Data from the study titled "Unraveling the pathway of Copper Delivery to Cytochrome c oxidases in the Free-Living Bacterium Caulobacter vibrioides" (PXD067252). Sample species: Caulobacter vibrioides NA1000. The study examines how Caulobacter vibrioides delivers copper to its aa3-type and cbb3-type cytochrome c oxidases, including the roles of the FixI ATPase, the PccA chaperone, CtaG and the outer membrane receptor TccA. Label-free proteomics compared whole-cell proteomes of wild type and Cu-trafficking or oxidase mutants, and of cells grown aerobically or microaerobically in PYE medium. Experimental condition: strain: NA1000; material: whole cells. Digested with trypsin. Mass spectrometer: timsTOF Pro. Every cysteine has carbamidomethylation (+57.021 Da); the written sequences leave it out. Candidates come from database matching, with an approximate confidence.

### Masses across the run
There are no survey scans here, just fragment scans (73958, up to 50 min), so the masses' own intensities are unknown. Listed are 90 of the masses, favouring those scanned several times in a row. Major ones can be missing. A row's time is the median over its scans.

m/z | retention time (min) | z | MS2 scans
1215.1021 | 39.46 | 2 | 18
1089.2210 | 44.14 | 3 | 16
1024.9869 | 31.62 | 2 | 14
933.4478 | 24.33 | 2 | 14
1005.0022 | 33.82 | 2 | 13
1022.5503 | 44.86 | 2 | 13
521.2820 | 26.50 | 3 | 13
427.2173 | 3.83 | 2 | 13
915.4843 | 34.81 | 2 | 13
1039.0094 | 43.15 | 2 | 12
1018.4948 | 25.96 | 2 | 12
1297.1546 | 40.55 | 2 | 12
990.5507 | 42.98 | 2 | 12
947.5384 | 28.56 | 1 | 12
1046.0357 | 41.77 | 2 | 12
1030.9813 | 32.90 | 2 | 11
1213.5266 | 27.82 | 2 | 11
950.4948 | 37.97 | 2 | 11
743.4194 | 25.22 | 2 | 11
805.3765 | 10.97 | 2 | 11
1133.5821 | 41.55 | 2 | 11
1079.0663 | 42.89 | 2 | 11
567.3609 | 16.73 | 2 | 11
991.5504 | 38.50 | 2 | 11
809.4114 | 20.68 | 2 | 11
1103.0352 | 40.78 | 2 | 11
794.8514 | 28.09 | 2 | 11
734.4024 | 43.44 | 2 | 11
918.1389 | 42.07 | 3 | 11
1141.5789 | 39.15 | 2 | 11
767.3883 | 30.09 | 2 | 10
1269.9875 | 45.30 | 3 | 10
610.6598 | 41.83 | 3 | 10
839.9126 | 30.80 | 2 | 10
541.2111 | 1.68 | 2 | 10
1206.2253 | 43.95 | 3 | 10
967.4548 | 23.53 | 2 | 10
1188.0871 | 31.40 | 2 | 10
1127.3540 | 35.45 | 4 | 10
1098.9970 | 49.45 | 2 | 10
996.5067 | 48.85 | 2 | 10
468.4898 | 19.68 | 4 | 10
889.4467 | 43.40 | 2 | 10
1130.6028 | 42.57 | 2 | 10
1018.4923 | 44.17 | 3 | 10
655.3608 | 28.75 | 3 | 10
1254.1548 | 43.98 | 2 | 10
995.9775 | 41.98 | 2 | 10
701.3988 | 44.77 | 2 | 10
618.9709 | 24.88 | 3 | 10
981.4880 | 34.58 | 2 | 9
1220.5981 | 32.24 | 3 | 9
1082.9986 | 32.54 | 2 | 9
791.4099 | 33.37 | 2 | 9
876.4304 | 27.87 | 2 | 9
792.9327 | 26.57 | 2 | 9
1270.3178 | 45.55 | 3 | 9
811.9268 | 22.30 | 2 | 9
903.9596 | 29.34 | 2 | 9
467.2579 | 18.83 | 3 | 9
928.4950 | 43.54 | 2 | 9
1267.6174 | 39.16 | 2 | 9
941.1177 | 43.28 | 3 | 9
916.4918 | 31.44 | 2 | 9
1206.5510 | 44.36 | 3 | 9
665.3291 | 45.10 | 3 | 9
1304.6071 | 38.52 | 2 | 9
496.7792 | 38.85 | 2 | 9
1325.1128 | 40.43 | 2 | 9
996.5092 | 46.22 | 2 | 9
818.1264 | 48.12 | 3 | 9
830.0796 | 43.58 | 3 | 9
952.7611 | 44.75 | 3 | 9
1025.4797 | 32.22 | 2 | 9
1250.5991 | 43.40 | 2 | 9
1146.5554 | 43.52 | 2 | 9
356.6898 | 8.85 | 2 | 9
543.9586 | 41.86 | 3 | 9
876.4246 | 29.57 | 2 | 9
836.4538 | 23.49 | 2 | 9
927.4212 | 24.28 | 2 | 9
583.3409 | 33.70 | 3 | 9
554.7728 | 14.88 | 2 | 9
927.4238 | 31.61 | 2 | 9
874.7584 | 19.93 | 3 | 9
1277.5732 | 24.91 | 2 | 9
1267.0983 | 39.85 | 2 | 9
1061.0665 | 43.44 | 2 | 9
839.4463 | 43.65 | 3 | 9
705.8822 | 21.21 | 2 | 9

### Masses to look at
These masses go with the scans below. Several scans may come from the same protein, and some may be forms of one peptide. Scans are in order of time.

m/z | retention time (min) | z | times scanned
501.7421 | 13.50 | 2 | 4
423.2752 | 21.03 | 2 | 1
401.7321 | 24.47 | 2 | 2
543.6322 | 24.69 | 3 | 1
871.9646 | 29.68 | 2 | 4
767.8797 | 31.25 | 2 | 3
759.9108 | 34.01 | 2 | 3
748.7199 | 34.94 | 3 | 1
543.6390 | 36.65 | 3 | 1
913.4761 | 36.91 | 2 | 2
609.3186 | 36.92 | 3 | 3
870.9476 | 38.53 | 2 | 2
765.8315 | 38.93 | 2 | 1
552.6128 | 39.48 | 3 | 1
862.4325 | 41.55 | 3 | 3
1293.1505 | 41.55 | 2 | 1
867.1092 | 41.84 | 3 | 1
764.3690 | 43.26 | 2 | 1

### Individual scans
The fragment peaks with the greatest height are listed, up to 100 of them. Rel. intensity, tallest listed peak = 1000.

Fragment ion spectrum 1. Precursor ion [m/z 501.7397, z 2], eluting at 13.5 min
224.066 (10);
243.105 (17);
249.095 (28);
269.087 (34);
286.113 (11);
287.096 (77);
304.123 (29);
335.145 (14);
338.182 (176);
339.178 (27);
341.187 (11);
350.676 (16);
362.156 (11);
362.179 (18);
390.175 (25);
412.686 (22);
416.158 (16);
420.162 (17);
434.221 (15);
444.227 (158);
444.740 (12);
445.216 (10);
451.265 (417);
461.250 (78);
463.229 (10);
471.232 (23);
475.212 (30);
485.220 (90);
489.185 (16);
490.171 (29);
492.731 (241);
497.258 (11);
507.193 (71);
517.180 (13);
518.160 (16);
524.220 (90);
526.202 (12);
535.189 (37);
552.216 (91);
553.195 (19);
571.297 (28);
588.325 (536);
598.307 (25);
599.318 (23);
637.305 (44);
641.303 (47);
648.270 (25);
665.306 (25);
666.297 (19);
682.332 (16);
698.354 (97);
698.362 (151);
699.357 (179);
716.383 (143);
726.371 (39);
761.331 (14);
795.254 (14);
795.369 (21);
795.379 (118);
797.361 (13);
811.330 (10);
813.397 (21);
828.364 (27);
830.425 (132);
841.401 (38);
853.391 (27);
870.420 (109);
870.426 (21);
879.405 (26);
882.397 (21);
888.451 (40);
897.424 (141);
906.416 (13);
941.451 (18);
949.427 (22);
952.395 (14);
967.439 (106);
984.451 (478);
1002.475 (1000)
Fragment ions:
b(3)-H2O	269.09
b(3)	287.10
y(2)	338.18
y(7)²⁺	444.23
y(3)	451.27
prec-H2O²⁺	492.73
a(5)	524.22
b(5)-NH3	535.19
b(5)	552.22
y(4)-NH3	571.30
y(4)	588.33
a(6)	637.31
b(6)-NH3	648.27
b(6)	665.31
y(5)-NH3	699.36
y(5)	716.38
b(7)-NH3	811.33
y(6)-NH3	813.40
b(7)	828.36
y(6)	830.43
y(7)-NH3	870.42
prec	1002.48
Proposed peptide: DGNQHLYR (prob. 99%)
From: Xaa-pro dipeptidyl-peptidase (CCNA_02237, A0A0H3CBJ5)

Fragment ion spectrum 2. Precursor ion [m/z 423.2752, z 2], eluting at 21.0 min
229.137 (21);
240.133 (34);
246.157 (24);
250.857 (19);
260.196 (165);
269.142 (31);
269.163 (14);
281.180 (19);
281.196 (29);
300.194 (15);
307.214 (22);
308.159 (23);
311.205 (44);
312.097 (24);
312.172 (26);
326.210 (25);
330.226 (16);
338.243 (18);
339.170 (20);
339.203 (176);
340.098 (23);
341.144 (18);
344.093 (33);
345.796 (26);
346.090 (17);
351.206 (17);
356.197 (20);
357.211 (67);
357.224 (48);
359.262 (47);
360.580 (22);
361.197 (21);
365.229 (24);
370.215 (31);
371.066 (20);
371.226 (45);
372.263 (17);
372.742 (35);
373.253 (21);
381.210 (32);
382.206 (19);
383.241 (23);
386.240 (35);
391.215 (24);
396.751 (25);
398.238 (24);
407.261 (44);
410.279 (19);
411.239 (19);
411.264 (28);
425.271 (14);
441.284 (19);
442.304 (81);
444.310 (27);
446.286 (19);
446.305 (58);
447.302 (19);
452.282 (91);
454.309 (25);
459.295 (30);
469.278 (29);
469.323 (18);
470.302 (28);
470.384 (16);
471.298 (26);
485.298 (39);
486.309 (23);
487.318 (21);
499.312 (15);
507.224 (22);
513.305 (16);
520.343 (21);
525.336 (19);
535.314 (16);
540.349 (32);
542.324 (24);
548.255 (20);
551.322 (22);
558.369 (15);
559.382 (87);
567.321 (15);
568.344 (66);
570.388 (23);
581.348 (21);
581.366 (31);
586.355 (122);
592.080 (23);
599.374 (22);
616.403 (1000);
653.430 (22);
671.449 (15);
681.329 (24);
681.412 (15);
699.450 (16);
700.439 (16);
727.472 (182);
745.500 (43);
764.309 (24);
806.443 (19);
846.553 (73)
Fragment ions:
y(2)	260.20
b(3)-H2O	269.16
y(6)-NH3²⁺	300.19
GLSV internal	357.21
y(3)	359.26
KGLS internal	386.24
y(4)	446.31
b(5)-H2O	469.28
y(5)	559.38
b(6)-H2O	568.34
b(6)	586.36
y(6)-NH3	599.37
y(6)	616.40
a(7)	671.45
b(7)	699.45
y(7)-NH3	727.47
Proposed peptide: TKGLSVLK (prob. 99%)
From: Xaa-pro dipeptidyl-peptidase (CCNA_02237, A0A0H3CBJ5)

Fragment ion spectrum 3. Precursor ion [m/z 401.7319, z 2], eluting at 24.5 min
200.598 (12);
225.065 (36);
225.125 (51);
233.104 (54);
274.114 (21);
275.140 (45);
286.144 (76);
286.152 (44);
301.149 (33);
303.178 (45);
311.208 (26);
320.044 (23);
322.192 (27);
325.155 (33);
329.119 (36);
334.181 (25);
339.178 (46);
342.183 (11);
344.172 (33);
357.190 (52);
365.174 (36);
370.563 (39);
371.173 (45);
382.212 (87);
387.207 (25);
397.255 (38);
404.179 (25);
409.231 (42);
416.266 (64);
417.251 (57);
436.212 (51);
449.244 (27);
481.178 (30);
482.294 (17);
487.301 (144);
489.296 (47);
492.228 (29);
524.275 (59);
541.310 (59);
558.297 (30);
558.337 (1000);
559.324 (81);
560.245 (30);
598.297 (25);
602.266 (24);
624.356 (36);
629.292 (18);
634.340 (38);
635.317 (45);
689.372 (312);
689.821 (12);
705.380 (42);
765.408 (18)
Fragment ions:
y(2)-NH3	286.15
y(2)	303.18
b(4)	387.21
y(3)	416.27
y(4)	487.30
y(5)-NH3	541.31
y(5)	558.34
y(6)	689.37
Proposed peptide: LMAALQR (prob. 99%)
From: Xaa-pro dipeptidyl-peptidase (CCNA_02237, A0A0H3CBJ5)

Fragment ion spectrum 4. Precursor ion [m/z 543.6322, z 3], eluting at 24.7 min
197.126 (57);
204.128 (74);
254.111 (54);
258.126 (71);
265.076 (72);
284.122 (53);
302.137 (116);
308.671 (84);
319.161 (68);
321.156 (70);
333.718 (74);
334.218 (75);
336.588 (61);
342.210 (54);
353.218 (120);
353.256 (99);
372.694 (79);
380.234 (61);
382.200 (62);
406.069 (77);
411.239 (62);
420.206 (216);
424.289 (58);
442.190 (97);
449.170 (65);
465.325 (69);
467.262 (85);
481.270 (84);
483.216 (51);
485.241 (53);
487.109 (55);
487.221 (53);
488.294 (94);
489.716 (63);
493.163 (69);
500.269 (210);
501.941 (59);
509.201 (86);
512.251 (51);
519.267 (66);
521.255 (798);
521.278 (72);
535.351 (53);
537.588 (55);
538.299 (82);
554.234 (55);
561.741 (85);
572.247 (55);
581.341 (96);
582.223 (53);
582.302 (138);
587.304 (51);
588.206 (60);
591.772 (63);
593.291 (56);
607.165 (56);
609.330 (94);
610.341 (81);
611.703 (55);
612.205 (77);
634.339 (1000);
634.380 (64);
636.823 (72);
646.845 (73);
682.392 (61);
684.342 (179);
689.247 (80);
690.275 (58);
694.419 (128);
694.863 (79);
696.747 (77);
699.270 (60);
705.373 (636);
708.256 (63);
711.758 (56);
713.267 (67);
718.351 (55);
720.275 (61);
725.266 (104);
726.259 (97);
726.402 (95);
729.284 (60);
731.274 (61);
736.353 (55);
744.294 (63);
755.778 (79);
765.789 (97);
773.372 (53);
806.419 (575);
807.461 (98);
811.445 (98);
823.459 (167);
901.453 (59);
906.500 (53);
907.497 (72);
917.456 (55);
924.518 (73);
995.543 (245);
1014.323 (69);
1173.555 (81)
Fragment ions:
PV internal	197.13
y(3)-NH3	302.14
y(6)-H2O²⁺	308.67
y(3)	319.16
y(4)	420.21
y(5)	521.26
y(6)	634.34
y(14)-H2O²⁺	636.82
b(8)	694.42
y(7)	705.37
y(8)	806.42
b(9)	823.46
b(10)-H2O	906.50
y(9)-H2O	917.46
b(10)	924.52
b(11)	995.54
y(13)-H2O	1173.56
Proposed peptide: IKPVAGGAETALTTDGK (prob. 90%)
From: Xaa-pro dipeptidyl-peptidase (CCNA_02237, A0A0H3CBJ5)

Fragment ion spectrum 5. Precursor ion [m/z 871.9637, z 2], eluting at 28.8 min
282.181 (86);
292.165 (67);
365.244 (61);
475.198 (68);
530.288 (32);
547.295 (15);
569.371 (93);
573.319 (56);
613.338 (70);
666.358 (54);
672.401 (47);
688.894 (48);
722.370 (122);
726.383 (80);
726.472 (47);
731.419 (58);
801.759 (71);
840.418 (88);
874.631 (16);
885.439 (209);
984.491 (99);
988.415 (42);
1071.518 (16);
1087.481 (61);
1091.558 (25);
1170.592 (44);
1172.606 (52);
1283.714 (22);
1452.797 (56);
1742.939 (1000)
Fragment ions:
PAI internal	282.18
b(2)	292.17
b(6)	672.40
y(7)	722.37
y(14)²⁺	726.38
y(8)	885.44
y(9)	984.49
y(10)	1071.52
y(11)	1170.59
Proposed peptide: KYPAIVSVYGGPHAQR (prob. 90%)
From: Xaa-pro dipeptidyl-peptidase (CCNA_02237, A0A0H3CBJ5)

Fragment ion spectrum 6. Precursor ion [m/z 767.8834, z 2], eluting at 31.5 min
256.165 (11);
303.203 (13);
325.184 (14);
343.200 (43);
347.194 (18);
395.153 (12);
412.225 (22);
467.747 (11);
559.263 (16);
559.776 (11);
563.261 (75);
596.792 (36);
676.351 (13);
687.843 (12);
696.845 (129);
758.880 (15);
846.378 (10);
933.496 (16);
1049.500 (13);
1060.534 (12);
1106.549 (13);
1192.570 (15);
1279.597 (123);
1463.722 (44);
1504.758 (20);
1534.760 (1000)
Fragment ions:
b(3)	256.17
b(4)-H2O	325.18
b(4)	343.20
y(3)	347.19
b(5)-H2O	412.23
y(5)	563.26
y(11)²⁺	596.79
y(6)	676.35
y(13)-H2O²⁺	687.84
y(13)²⁺	696.85
prec-H2O²⁺	758.88
y(8)	933.50
y(11)	1192.57
y(12)	1279.60
y(14)	1463.72
prec	1534.76
Proposed peptide: AALSSGDKELSEAEK (prob. 99%)
From: Xaa-pro dipeptidyl-peptidase (CCNA_02237, A0A0H3CBJ5)

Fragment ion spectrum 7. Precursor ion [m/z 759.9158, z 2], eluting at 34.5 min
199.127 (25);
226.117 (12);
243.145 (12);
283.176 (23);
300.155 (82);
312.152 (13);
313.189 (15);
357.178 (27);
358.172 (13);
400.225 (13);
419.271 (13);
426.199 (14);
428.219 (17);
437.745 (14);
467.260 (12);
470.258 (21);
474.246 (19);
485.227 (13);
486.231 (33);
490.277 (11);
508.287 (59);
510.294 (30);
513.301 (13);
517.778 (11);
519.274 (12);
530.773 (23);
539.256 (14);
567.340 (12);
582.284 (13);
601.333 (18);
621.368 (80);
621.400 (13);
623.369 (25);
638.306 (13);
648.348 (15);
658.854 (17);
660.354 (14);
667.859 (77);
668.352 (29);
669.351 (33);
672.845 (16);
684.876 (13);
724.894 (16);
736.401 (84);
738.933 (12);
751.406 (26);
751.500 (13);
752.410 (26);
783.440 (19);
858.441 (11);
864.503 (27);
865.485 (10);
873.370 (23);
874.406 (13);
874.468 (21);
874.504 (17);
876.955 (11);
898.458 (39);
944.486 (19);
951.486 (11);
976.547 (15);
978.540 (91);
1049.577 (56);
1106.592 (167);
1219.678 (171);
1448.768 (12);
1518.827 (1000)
Fragment ions:
b(3)	300.16
DLGA internal	357.18
NKD internal	358.17
b(5)	470.26
y(4)-H2O	490.28
y(4)	508.29
y(11)-H2O²⁺	601.33
y(5)	621.37
b(7)-NH3	638.31
y(12)-H2O²⁺	658.85
y(12)²⁺	667.86
y(6)	736.40
prec-NH3²⁺	751.41
b(8)	783.44
y(7)	864.50
b(9)	898.46
y(8)	978.54
y(9)	1049.58
y(10)	1106.59
y(11)	1219.68
prec	1518.83
Proposed peptide: ALDLGANKDIYVAR (prob. 99%)
From: Xaa-pro dipeptidyl-peptidase (CCNA_02237, A0A0H3CBJ5)

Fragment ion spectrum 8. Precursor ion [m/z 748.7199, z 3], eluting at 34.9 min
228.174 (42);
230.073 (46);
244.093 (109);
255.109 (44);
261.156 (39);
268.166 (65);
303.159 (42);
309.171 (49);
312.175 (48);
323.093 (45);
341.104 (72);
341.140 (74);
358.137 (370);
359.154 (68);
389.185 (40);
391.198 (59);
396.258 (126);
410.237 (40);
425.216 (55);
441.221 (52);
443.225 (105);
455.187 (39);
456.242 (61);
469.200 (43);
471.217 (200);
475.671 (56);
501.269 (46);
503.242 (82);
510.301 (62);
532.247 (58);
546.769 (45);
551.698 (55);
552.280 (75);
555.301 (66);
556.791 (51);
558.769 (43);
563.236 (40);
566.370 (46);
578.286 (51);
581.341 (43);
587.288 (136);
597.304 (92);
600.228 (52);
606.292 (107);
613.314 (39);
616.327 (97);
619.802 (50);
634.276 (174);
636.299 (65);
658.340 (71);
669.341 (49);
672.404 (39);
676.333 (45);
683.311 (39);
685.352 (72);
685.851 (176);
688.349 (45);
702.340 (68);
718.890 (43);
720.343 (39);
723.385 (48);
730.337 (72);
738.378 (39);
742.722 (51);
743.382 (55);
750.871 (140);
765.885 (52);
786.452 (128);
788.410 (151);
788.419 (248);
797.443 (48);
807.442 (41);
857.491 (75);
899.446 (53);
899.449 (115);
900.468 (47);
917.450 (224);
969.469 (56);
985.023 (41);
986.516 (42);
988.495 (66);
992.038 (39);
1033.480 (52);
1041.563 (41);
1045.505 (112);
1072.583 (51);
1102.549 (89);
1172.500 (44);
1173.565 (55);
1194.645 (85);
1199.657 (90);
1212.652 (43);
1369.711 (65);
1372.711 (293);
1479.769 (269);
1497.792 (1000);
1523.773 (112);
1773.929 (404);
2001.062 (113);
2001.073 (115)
Fragment ions:
b(2)	244.09
PVA internal	268.17
b(3)-NH3	341.10
b(3)	358.14
GAET internal	359.15
NLY internal	391.20
KPVA internal	396.26
a(4)	443.23
b(4)	471.22
y(5)	503.24
y(13)-H2O²⁺	578.29
y(13)²⁺	587.29
y(6)	616.33
b(5)	634.28
y(15)-H2O²⁺	676.33
y(15)²⁺	685.35
b(6)-NH3	730.34
prec-H2O³⁺	742.72
y(8)	788.42
y(17)-NH3²⁺	797.44
y(9)-H2O	899.45
y(9)	917.45
y(10)	988.50
y(20)-H2O²⁺	992.04
y(11)	1045.51
y(12)	1102.55
y(13)	1173.57
b(11)	1199.66
y(15)	1369.71
y(16)-H2O	1479.77
y(16)	1497.79
y(18)	1773.93
y(20)	2001.06
Proposed peptide: DQNLYIKPVAGGAETALTT[Dehydrated]DGK (prob. 35%); DQNLYIKPVAGGAETALT[Dehydrated]TDGK (prob. 35%); DQNLYIKPVAGGAETALTTD[Dehydrated]GK (prob. 20%)
The peaks do not settle the modification site.
From: Xaa-pro dipeptidyl-peptidase (CCNA_02237, A0A0H3CBJ5)

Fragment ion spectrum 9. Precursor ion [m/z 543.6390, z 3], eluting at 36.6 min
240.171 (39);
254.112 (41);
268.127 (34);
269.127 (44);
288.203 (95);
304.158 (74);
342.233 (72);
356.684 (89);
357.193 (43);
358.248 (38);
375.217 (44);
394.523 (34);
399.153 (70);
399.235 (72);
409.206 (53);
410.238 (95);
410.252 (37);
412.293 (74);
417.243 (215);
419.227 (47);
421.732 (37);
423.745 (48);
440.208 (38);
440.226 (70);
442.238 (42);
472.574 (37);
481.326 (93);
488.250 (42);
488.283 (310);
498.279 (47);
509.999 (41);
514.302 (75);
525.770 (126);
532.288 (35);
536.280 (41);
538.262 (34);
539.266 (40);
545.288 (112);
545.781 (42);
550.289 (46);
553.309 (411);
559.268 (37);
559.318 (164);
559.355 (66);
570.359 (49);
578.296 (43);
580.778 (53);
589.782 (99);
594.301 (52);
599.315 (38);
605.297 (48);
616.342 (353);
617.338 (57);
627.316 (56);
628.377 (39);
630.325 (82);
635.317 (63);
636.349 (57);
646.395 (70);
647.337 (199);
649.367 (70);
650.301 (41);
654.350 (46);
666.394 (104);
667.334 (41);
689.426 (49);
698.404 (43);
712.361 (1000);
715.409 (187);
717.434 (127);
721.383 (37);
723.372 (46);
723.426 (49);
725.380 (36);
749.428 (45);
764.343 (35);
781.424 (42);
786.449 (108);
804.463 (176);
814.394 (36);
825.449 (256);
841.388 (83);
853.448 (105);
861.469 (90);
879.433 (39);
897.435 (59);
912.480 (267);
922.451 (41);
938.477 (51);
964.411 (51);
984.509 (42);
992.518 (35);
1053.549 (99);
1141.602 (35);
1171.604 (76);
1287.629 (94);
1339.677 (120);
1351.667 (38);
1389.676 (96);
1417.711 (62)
Fragment ions:
y(2)	304.16
y(6)²⁺	356.68
y(3)-H2O	399.24
IDT[Dehydrated]P internal	409.21
b(4)	412.29
y(3)	417.24
AIFS internal	419.23
y(4)	514.30
b(5)	559.36
b(6)-H2O	628.38
b(6)	646.40
y(6)	712.36
b(7)	717.43
b(8)-H2O	786.45
b(8)	804.46
y(7)	825.45
y(8)	912.48
Proposed peptide: KVAIFSASIDT[Dehydrated]PIER (prob. 55%); KVAIFSASID[Dehydrated]TPIER (prob. 25%); KVALFSASID[Dehydrated]TPIER (prob. 10%)
From: Xaa-pro dipeptidyl-peptidase (CCNA_02237, A0A0H3CBJ5)

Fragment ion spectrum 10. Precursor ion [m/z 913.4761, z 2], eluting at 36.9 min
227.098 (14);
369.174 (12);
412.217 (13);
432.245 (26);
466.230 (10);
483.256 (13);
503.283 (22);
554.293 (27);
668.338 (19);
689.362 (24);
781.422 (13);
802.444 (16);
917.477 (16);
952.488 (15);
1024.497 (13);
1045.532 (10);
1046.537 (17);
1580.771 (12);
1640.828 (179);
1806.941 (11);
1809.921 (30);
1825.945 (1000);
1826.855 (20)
Fragment ions:
PEAA internal	369.17
b(4)	412.22
y(4)	432.25
b(5)-NH3	466.23
b(5)	483.26
y(5)	503.28
b(6)	554.29
b(7)	668.34
y(6)	689.36
b(8)	781.42
y(7)	802.44
y(8)	917.48
b(10)	1024.50
y(9)	1045.53
b(15)	1580.77
y(15)	1640.83
prec	1825.95
Proposed peptide: GKPEAANIQDLWAADVK (prob. 99%)
From: Xaa-pro dipeptidyl-peptidase (CCNA_02237, A0A0H3CBJ5)

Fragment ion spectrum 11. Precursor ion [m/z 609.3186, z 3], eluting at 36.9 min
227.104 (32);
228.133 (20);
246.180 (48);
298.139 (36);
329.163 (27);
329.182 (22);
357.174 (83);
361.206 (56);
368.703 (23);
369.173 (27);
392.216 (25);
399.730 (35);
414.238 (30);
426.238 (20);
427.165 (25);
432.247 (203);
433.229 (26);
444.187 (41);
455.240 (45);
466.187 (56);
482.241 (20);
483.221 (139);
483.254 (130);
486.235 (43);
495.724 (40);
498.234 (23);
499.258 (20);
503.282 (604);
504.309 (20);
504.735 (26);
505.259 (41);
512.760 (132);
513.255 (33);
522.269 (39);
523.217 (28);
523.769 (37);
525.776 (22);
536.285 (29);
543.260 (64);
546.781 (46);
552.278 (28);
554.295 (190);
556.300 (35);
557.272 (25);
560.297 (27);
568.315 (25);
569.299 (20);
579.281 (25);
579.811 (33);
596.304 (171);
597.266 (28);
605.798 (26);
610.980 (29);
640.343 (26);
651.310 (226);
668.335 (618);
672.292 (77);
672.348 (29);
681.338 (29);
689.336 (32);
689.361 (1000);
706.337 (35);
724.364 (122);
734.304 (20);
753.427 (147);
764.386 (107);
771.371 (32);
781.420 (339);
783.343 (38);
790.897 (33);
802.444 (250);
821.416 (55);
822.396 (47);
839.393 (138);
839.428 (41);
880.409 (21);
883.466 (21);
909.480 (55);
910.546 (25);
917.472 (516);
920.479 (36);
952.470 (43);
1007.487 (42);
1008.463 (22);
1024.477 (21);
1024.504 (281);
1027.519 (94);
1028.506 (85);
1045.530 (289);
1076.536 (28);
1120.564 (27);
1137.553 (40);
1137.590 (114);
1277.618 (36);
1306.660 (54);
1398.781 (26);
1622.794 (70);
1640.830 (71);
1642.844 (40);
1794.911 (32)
Same neutral mass as scan 10, in a different charge state and at about the same time. Shared peaks include that scan's b(10), y(4), y(5), y(6), y(7), y(8), y(9) and y(15).
Fragment ions:
PE internal	227.10
NI internal	228.13
y(2)	246.18
PEA internal	298.14
WAA internal	329.16
IQD internal	357.17
y(3)	361.21
PEAA internal	369.17
y(4)-H2O	414.24
y(4)	432.25
WAAD internal	444.19
b(9)²⁺	455.24
PEAAN internal	483.22
b(5)	483.25
DLWA internal	486.24
y(5)	503.28
b(10)²⁺	512.76
b(6)-H2O	536.29
QDLW internal	543.26
b(6)	554.30
b(11)-H2O²⁺	560.30
b(11)²⁺	569.30
y(10)²⁺	579.81
PEAANI internal	596.30
a(7)	640.34
b(7)-NH3	651.31
b(7)	668.34
y(12)²⁺	672.35
b(13)-NH3²⁺	689.34
y(6)	689.36
b(14)-H2O²⁺	724.36
a(8)	753.43
b(8)-NH3	764.39
b(8)	781.42
b(15)²⁺	790.90
y(7)	802.44
b(9)	909.48
y(8)	917.47
b(10)-NH3	1007.49
b(10)	1024.50
y(9)-H2O	1027.52
y(9)-NH3	1028.51
y(9)	1045.53
b(11)-NH3	1120.56
b(11)	1137.59
y(15)	1640.83
Proposed peptide: GKPEAANIQDLWAADVK (prob. 99%)
From: Xaa-pro dipeptidyl-peptidase (CCNA_02237, A0A0H3CBJ5)

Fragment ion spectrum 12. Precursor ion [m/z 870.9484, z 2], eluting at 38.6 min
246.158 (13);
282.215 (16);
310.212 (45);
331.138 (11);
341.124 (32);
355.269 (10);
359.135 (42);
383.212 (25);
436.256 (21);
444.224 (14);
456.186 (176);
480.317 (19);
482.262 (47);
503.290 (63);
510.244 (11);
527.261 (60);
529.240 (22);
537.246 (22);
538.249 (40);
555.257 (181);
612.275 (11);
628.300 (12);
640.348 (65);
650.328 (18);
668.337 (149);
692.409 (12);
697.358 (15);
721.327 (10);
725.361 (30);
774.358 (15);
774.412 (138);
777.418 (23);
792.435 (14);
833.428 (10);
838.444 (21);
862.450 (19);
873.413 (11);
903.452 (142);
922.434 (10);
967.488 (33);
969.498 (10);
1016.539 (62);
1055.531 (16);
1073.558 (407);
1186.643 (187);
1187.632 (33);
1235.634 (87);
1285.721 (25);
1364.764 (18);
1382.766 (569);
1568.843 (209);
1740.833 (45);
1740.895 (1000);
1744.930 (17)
Fragment ions:
PVI internal	310.21
a(3)	331.14
b(3)-H2O	341.12
b(3)	359.14
b(4)	456.19
PVIGL internal	480.32
y(4)	503.29
a(5)	527.26
b(5)-H2O	537.25
b(5)	555.26
a(6)	640.35
b(6)-H2O	650.33
b(6)	668.34
b(7)	725.36
y(7)	774.41
y(15)-H2O²⁺	833.43
b(8)	838.44
y(8)	903.45
b(9)	967.49
y(9)	1016.54
y(10)	1073.56
y(11)	1186.64
y(12)	1285.72
y(13)-H2O	1364.76
y(13)	1382.77
y(14)	1568.84
prec	1740.90
Proposed peptide: GDWPVIGLEGVDEARK (prob. 99%)
From: Xaa-pro dipeptidyl-peptidase (CCNA_02237, A0A0H3CBJ5)

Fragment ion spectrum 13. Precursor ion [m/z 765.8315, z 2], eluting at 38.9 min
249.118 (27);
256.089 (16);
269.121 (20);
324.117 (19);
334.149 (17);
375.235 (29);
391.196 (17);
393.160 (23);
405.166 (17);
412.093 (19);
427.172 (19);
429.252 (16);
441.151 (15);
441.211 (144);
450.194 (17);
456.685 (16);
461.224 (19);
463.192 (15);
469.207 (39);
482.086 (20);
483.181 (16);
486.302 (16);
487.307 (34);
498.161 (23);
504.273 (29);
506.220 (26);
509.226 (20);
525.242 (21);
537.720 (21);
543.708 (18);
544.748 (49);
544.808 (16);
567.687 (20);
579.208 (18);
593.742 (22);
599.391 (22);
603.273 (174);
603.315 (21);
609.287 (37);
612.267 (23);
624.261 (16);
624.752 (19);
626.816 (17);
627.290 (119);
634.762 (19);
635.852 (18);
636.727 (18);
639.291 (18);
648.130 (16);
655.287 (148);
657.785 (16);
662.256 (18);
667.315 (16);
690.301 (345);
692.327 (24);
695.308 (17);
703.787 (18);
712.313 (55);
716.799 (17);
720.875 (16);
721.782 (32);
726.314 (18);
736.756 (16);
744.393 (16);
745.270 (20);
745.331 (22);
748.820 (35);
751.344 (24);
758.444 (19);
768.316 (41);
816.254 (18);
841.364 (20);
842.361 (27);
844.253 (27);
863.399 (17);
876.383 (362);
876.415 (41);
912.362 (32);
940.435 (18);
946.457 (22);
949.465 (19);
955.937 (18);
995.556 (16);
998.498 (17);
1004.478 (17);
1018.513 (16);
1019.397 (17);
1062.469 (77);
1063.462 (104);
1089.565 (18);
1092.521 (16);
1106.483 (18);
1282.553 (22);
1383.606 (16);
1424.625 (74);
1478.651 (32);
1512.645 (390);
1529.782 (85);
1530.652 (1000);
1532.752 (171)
Fragment ions:
y(3)	391.20
a(4)	441.21
b(4)	469.21
y(4)	506.22
y(5)	603.27
a(5)	627.29
b(5)	655.29
y(6)	690.30
b(6)	841.36
y(7)	876.38
y(8)	1062.47
y(10)	1282.55
y(11)	1383.61
Proposed peptide: FTGYWWSPDESR (prob. 99%)
From: Xaa-pro dipeptidyl-peptidase (CCNA_02237, A0A0H3CBJ5)

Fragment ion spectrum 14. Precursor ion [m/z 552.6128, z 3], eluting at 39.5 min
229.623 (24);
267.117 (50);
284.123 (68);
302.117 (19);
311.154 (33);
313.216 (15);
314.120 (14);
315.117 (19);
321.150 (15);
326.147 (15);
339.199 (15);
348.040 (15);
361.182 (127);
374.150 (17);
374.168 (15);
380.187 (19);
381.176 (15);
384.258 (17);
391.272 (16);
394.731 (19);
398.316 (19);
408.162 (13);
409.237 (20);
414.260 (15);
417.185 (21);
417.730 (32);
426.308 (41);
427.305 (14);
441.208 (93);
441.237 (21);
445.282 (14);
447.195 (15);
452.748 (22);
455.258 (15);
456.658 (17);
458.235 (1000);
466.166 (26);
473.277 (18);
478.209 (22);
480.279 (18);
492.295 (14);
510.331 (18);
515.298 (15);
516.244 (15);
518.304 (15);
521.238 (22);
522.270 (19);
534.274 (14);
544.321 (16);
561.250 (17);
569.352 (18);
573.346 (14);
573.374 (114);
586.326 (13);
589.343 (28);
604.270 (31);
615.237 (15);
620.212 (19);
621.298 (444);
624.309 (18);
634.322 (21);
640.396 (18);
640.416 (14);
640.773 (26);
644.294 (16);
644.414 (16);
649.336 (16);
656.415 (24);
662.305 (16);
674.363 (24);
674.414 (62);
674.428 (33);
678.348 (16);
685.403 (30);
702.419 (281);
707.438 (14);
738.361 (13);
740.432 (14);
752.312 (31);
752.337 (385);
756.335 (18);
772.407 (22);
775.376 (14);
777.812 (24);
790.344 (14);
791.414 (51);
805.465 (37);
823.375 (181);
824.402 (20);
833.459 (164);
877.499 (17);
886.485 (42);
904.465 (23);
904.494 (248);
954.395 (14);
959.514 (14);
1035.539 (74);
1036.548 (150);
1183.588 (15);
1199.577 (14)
Fragment ions:
y(4)²⁺	229.62
PGE internal	284.12
y(5)²⁺	311.15
y(3)	361.18
b(4)	426.31
y(4)-NH3	441.21
AILF internal	445.28
b(8)²⁺	452.75
y(4)	458.24
LFEM internal	521.24
b(5)	573.37
y(5)-NH3	604.27
y(5)	621.30
b(6)	702.42
y(6)	752.34
a(7)	805.47
y(7)	823.38
b(7)	833.46
b(8)-H2O	886.49
b(8)	904.49
b(9)	1035.54
Proposed peptide: KAILFEMAMYPGER (prob. 99%)
From: Xaa-pro dipeptidyl-peptidase (CCNA_02237, A0A0H3CBJ5)

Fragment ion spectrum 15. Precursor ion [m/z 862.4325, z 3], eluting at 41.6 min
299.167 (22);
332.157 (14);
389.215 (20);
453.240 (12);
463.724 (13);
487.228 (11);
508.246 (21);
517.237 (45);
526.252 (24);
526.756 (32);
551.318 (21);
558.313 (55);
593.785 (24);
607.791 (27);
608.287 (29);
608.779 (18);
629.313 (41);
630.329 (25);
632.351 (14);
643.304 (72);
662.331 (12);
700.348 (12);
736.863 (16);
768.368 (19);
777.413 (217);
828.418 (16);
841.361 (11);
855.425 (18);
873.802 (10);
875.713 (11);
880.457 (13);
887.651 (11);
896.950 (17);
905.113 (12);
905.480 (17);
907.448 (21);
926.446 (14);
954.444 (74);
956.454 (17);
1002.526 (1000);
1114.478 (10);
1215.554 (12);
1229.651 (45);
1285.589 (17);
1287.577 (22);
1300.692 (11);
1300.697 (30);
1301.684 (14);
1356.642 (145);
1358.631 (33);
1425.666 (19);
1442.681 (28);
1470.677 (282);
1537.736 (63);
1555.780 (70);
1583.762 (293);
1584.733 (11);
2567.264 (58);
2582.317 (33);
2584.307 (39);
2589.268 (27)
Fragment ions:
y(7)²⁺	389.22
y(8)²⁺	453.24
b(5)	508.25
PYAAN internal	517.24
b(9)²⁺	526.25
y(5)	551.32
y(10)²⁺	558.31
b(10)²⁺	607.79
b(10)²⁺ isotope	608.29
b(11)²⁺	643.30
b(7)	768.37
y(7)	777.41
y(8)	905.48
a(8)	926.45
b(8)	954.44
y(9)	1002.53
y(11)	1229.65
b(11)	1285.59
y(12)	1300.69
y(12) isotope	1301.68
b(12)	1356.64
a(13)	1442.68
b(13)	1470.68
b(14)	1583.76
Proposed peptide: LAEGHPYWPYAANLPQPEFGSLK (prob. 99%)
From: Xaa-pro dipeptidyl-peptidase (CCNA_02237, A0A0H3CBJ5)

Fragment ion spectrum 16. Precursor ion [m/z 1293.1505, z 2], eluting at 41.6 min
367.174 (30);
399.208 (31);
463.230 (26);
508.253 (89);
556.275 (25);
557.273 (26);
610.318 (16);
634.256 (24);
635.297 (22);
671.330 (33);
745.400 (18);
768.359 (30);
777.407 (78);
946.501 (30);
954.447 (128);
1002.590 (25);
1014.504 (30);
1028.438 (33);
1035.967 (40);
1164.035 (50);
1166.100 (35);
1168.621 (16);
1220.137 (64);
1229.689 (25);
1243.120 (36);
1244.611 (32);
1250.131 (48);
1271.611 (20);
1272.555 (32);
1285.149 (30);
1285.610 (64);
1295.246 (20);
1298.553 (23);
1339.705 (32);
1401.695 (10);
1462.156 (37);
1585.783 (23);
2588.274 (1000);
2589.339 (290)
The same neutral mass as scan 15, in a different charge state and at about the same time. The peaks in common include that scan's b(5), b(7), b(8), b(11) and y(7).
Fragment ions:
b(5)	508.25
b(7)	768.36
y(7)	777.41
b(8)	954.45
b(11)	1285.61
Proposed peptide: LAEGHPYWPYAANLPQPEFGSLK (prob. 60%)
From: Xaa-pro dipeptidyl-peptidase (CCNA_02237, A0A0H3CBJ5), if the peptide is right

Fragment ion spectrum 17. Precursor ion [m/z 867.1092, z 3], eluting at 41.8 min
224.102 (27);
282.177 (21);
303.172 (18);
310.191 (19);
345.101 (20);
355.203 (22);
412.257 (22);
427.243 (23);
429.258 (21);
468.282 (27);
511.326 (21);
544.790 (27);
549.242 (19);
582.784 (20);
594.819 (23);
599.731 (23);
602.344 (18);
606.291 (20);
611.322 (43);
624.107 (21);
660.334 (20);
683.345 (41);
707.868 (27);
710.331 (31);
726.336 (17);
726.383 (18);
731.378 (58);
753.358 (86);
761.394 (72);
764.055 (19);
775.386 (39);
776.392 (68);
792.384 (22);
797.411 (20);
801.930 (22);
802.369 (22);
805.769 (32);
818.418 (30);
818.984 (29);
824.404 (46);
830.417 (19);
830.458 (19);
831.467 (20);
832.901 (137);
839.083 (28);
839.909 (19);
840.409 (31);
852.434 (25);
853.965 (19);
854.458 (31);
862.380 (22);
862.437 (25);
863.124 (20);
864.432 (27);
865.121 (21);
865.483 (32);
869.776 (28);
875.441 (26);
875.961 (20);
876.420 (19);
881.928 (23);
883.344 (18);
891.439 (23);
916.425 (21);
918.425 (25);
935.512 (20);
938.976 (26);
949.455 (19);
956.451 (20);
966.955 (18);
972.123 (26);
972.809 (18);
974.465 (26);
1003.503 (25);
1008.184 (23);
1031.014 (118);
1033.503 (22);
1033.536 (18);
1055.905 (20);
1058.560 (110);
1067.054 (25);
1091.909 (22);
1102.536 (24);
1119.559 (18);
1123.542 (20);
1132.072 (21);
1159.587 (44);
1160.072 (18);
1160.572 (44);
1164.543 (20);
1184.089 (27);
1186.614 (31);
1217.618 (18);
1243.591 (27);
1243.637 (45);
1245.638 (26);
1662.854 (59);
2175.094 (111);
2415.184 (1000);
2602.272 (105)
Fragment ions:
b(3)	282.18
PGSL internal	355.20
PGSLL internal	468.28
y(5)	606.29
y(6)	753.36
y(17)²⁺	974.47
y(18)²⁺	1031.01
y(21)²⁺	1159.59
y(23)²⁺	1243.64
y(22)	2415.18
Proposed peptide: LAPGSLLLLHGM[Oxidation]ADDNVIFENSTR (prob. 90%)
From: Xaa-pro dipeptidyl-peptidase (CCNA_02237, A0A0H3CBJ5)

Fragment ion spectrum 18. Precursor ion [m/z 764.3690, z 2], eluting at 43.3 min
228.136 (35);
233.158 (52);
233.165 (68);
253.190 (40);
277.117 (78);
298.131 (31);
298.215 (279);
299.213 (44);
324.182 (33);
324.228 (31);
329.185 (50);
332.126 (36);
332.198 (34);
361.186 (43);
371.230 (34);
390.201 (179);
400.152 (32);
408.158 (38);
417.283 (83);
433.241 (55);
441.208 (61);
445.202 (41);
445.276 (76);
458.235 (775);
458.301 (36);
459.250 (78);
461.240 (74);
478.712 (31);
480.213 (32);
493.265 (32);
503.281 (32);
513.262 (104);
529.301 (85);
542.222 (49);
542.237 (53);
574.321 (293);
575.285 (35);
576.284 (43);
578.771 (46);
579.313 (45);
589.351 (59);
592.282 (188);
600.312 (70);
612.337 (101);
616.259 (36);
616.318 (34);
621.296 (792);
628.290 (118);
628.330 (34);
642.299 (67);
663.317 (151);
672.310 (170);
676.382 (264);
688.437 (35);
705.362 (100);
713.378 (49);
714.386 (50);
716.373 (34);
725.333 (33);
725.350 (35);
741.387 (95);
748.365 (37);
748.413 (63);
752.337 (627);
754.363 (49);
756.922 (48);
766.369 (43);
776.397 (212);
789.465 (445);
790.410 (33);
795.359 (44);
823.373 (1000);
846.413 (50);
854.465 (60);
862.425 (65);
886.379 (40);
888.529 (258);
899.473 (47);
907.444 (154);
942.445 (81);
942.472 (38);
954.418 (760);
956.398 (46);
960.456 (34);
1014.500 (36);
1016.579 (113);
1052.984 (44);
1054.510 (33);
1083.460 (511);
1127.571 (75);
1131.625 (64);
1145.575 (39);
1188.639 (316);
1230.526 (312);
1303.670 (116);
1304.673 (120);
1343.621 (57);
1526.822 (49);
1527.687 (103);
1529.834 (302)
Relative to scan 14, the neutral mass is about 128.09 Da lighter. Shared peaks include that scan's y(3), y(4), y(5), y(6) and y(7). Shifted by that mass: scan 14's b(4) to 298.22 (b(3) here), b(5) to 445.28 (b(4) here), b(6) to 574.32 (b(5) here), b(7) to 705.36 (b(6) here), b(8) to 776.40 (b(7) here).
Fragment ions:
FE internal	277.12
b(3)	298.22
EMA internal	332.13
y(3)	361.19
LFE internal	390.20
FEM internal	408.16
a(4)	417.28
y(4)-NH3	441.21
b(4)	445.28
y(4)	458.24
y(9)²⁺	542.24
b(5)	574.32
y(5)	621.30
y(11)²⁺	672.31
b(6)	705.36
y(6)	752.34
b(7)	776.40
y(7)	823.37
b(8)	907.44
y(8)	954.42
y(9)	1083.46
y(10)	1230.53
y(11)	1343.62
Proposed peptide: AILFEMAMYPGER (prob. 99%)
From: Xaa-pro dipeptidyl-peptidase (CCNA_02237, A0A0H3CBJ5)

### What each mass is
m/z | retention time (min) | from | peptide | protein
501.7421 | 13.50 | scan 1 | DGNQHLYR | Xaa-pro dipeptidyl-peptidase (A0A0H3CBJ5)
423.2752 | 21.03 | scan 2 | TKGLSVLK | Xaa-pro dipeptidyl-peptidase (A0A0H3CBJ5)
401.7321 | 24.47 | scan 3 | LMAALQR | Xaa-pro dipeptidyl-peptidase (A0A0H3CBJ5)
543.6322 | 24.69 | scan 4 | IKPVAGGAETALTTDGK | Xaa-pro dipeptidyl-peptidase (A0A0H3CBJ5)
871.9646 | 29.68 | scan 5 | KYPAIVSVYGGPHAQR | Xaa-pro dipeptidyl-peptidase (A0A0H3CBJ5)
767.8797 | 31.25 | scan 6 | AALSSGDKELSEAEK | Xaa-pro dipeptidyl-peptidase (A0A0H3CBJ5)
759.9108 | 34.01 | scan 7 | ALDLGANKDIYVAR | Xaa-pro dipeptidyl-peptidase (A0A0H3CBJ5)
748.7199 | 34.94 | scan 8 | DQNLYIKPVAGGAETALTT[Dehydrated]DGK (site uncertain) | Xaa-pro dipeptidyl-peptidase (A0A0H3CBJ5)
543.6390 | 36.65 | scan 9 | KVAIFSASIDT[Dehydrated]PIER (site uncertain) | Xaa-pro dipeptidyl-peptidase (A0A0H3CBJ5)
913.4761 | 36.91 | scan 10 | GKPEAANIQDLWAADVK | Xaa-pro dipeptidyl-peptidase (A0A0H3CBJ5)
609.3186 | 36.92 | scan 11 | GKPEAANIQDLWAADVK | Xaa-pro dipeptidyl-peptidase (A0A0H3CBJ5)
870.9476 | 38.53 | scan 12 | GDWPVIGLEGVDEARK | Xaa-pro dipeptidyl-peptidase (A0A0H3CBJ5)
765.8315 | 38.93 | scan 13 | FTGYWWSPDESR | Xaa-pro dipeptidyl-peptidase (A0A0H3CBJ5)
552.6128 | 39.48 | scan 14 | KAILFEMAMYPGER | Xaa-pro dipeptidyl-peptidase (A0A0H3CBJ5)
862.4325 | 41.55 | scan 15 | LAEGHPYWPYAANLPQPEFGSLK | Xaa-pro dipeptidyl-peptidase (A0A0H3CBJ5)
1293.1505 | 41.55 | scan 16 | LAEGHPYWPYAANLPQPEFGSLK (uncertain) | Xaa-pro dipeptidyl-peptidase (A0A0H3CBJ5), if the peptide is right
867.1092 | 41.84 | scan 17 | LAPGSLLLLHGM[Oxidation]ADDNVIFENSTR | Xaa-pro dipeptidyl-peptidase (A0A0H3CBJ5)
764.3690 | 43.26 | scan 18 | AILFEMAMYPGER | Xaa-pro dipeptidyl-peptidase (A0A0H3CBJ5)

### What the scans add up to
- Scans 1, 2, 3, 4, 5, 6, 7, 8, 9, 10, 11, 12, 13, 14, 15, 17 and 18: 16 peptides of Xaa-pro dipeptidyl-peptidase (CCNA_02237, A0A0H3CBJ5). These scans cover residues 57-73, 84-98, 168-189, 208-219, 274-287, 354-361, 375-404, 469-491, 513-528, 666-710 and 718-725 of its 738 residues. Scan 16 may belong here too.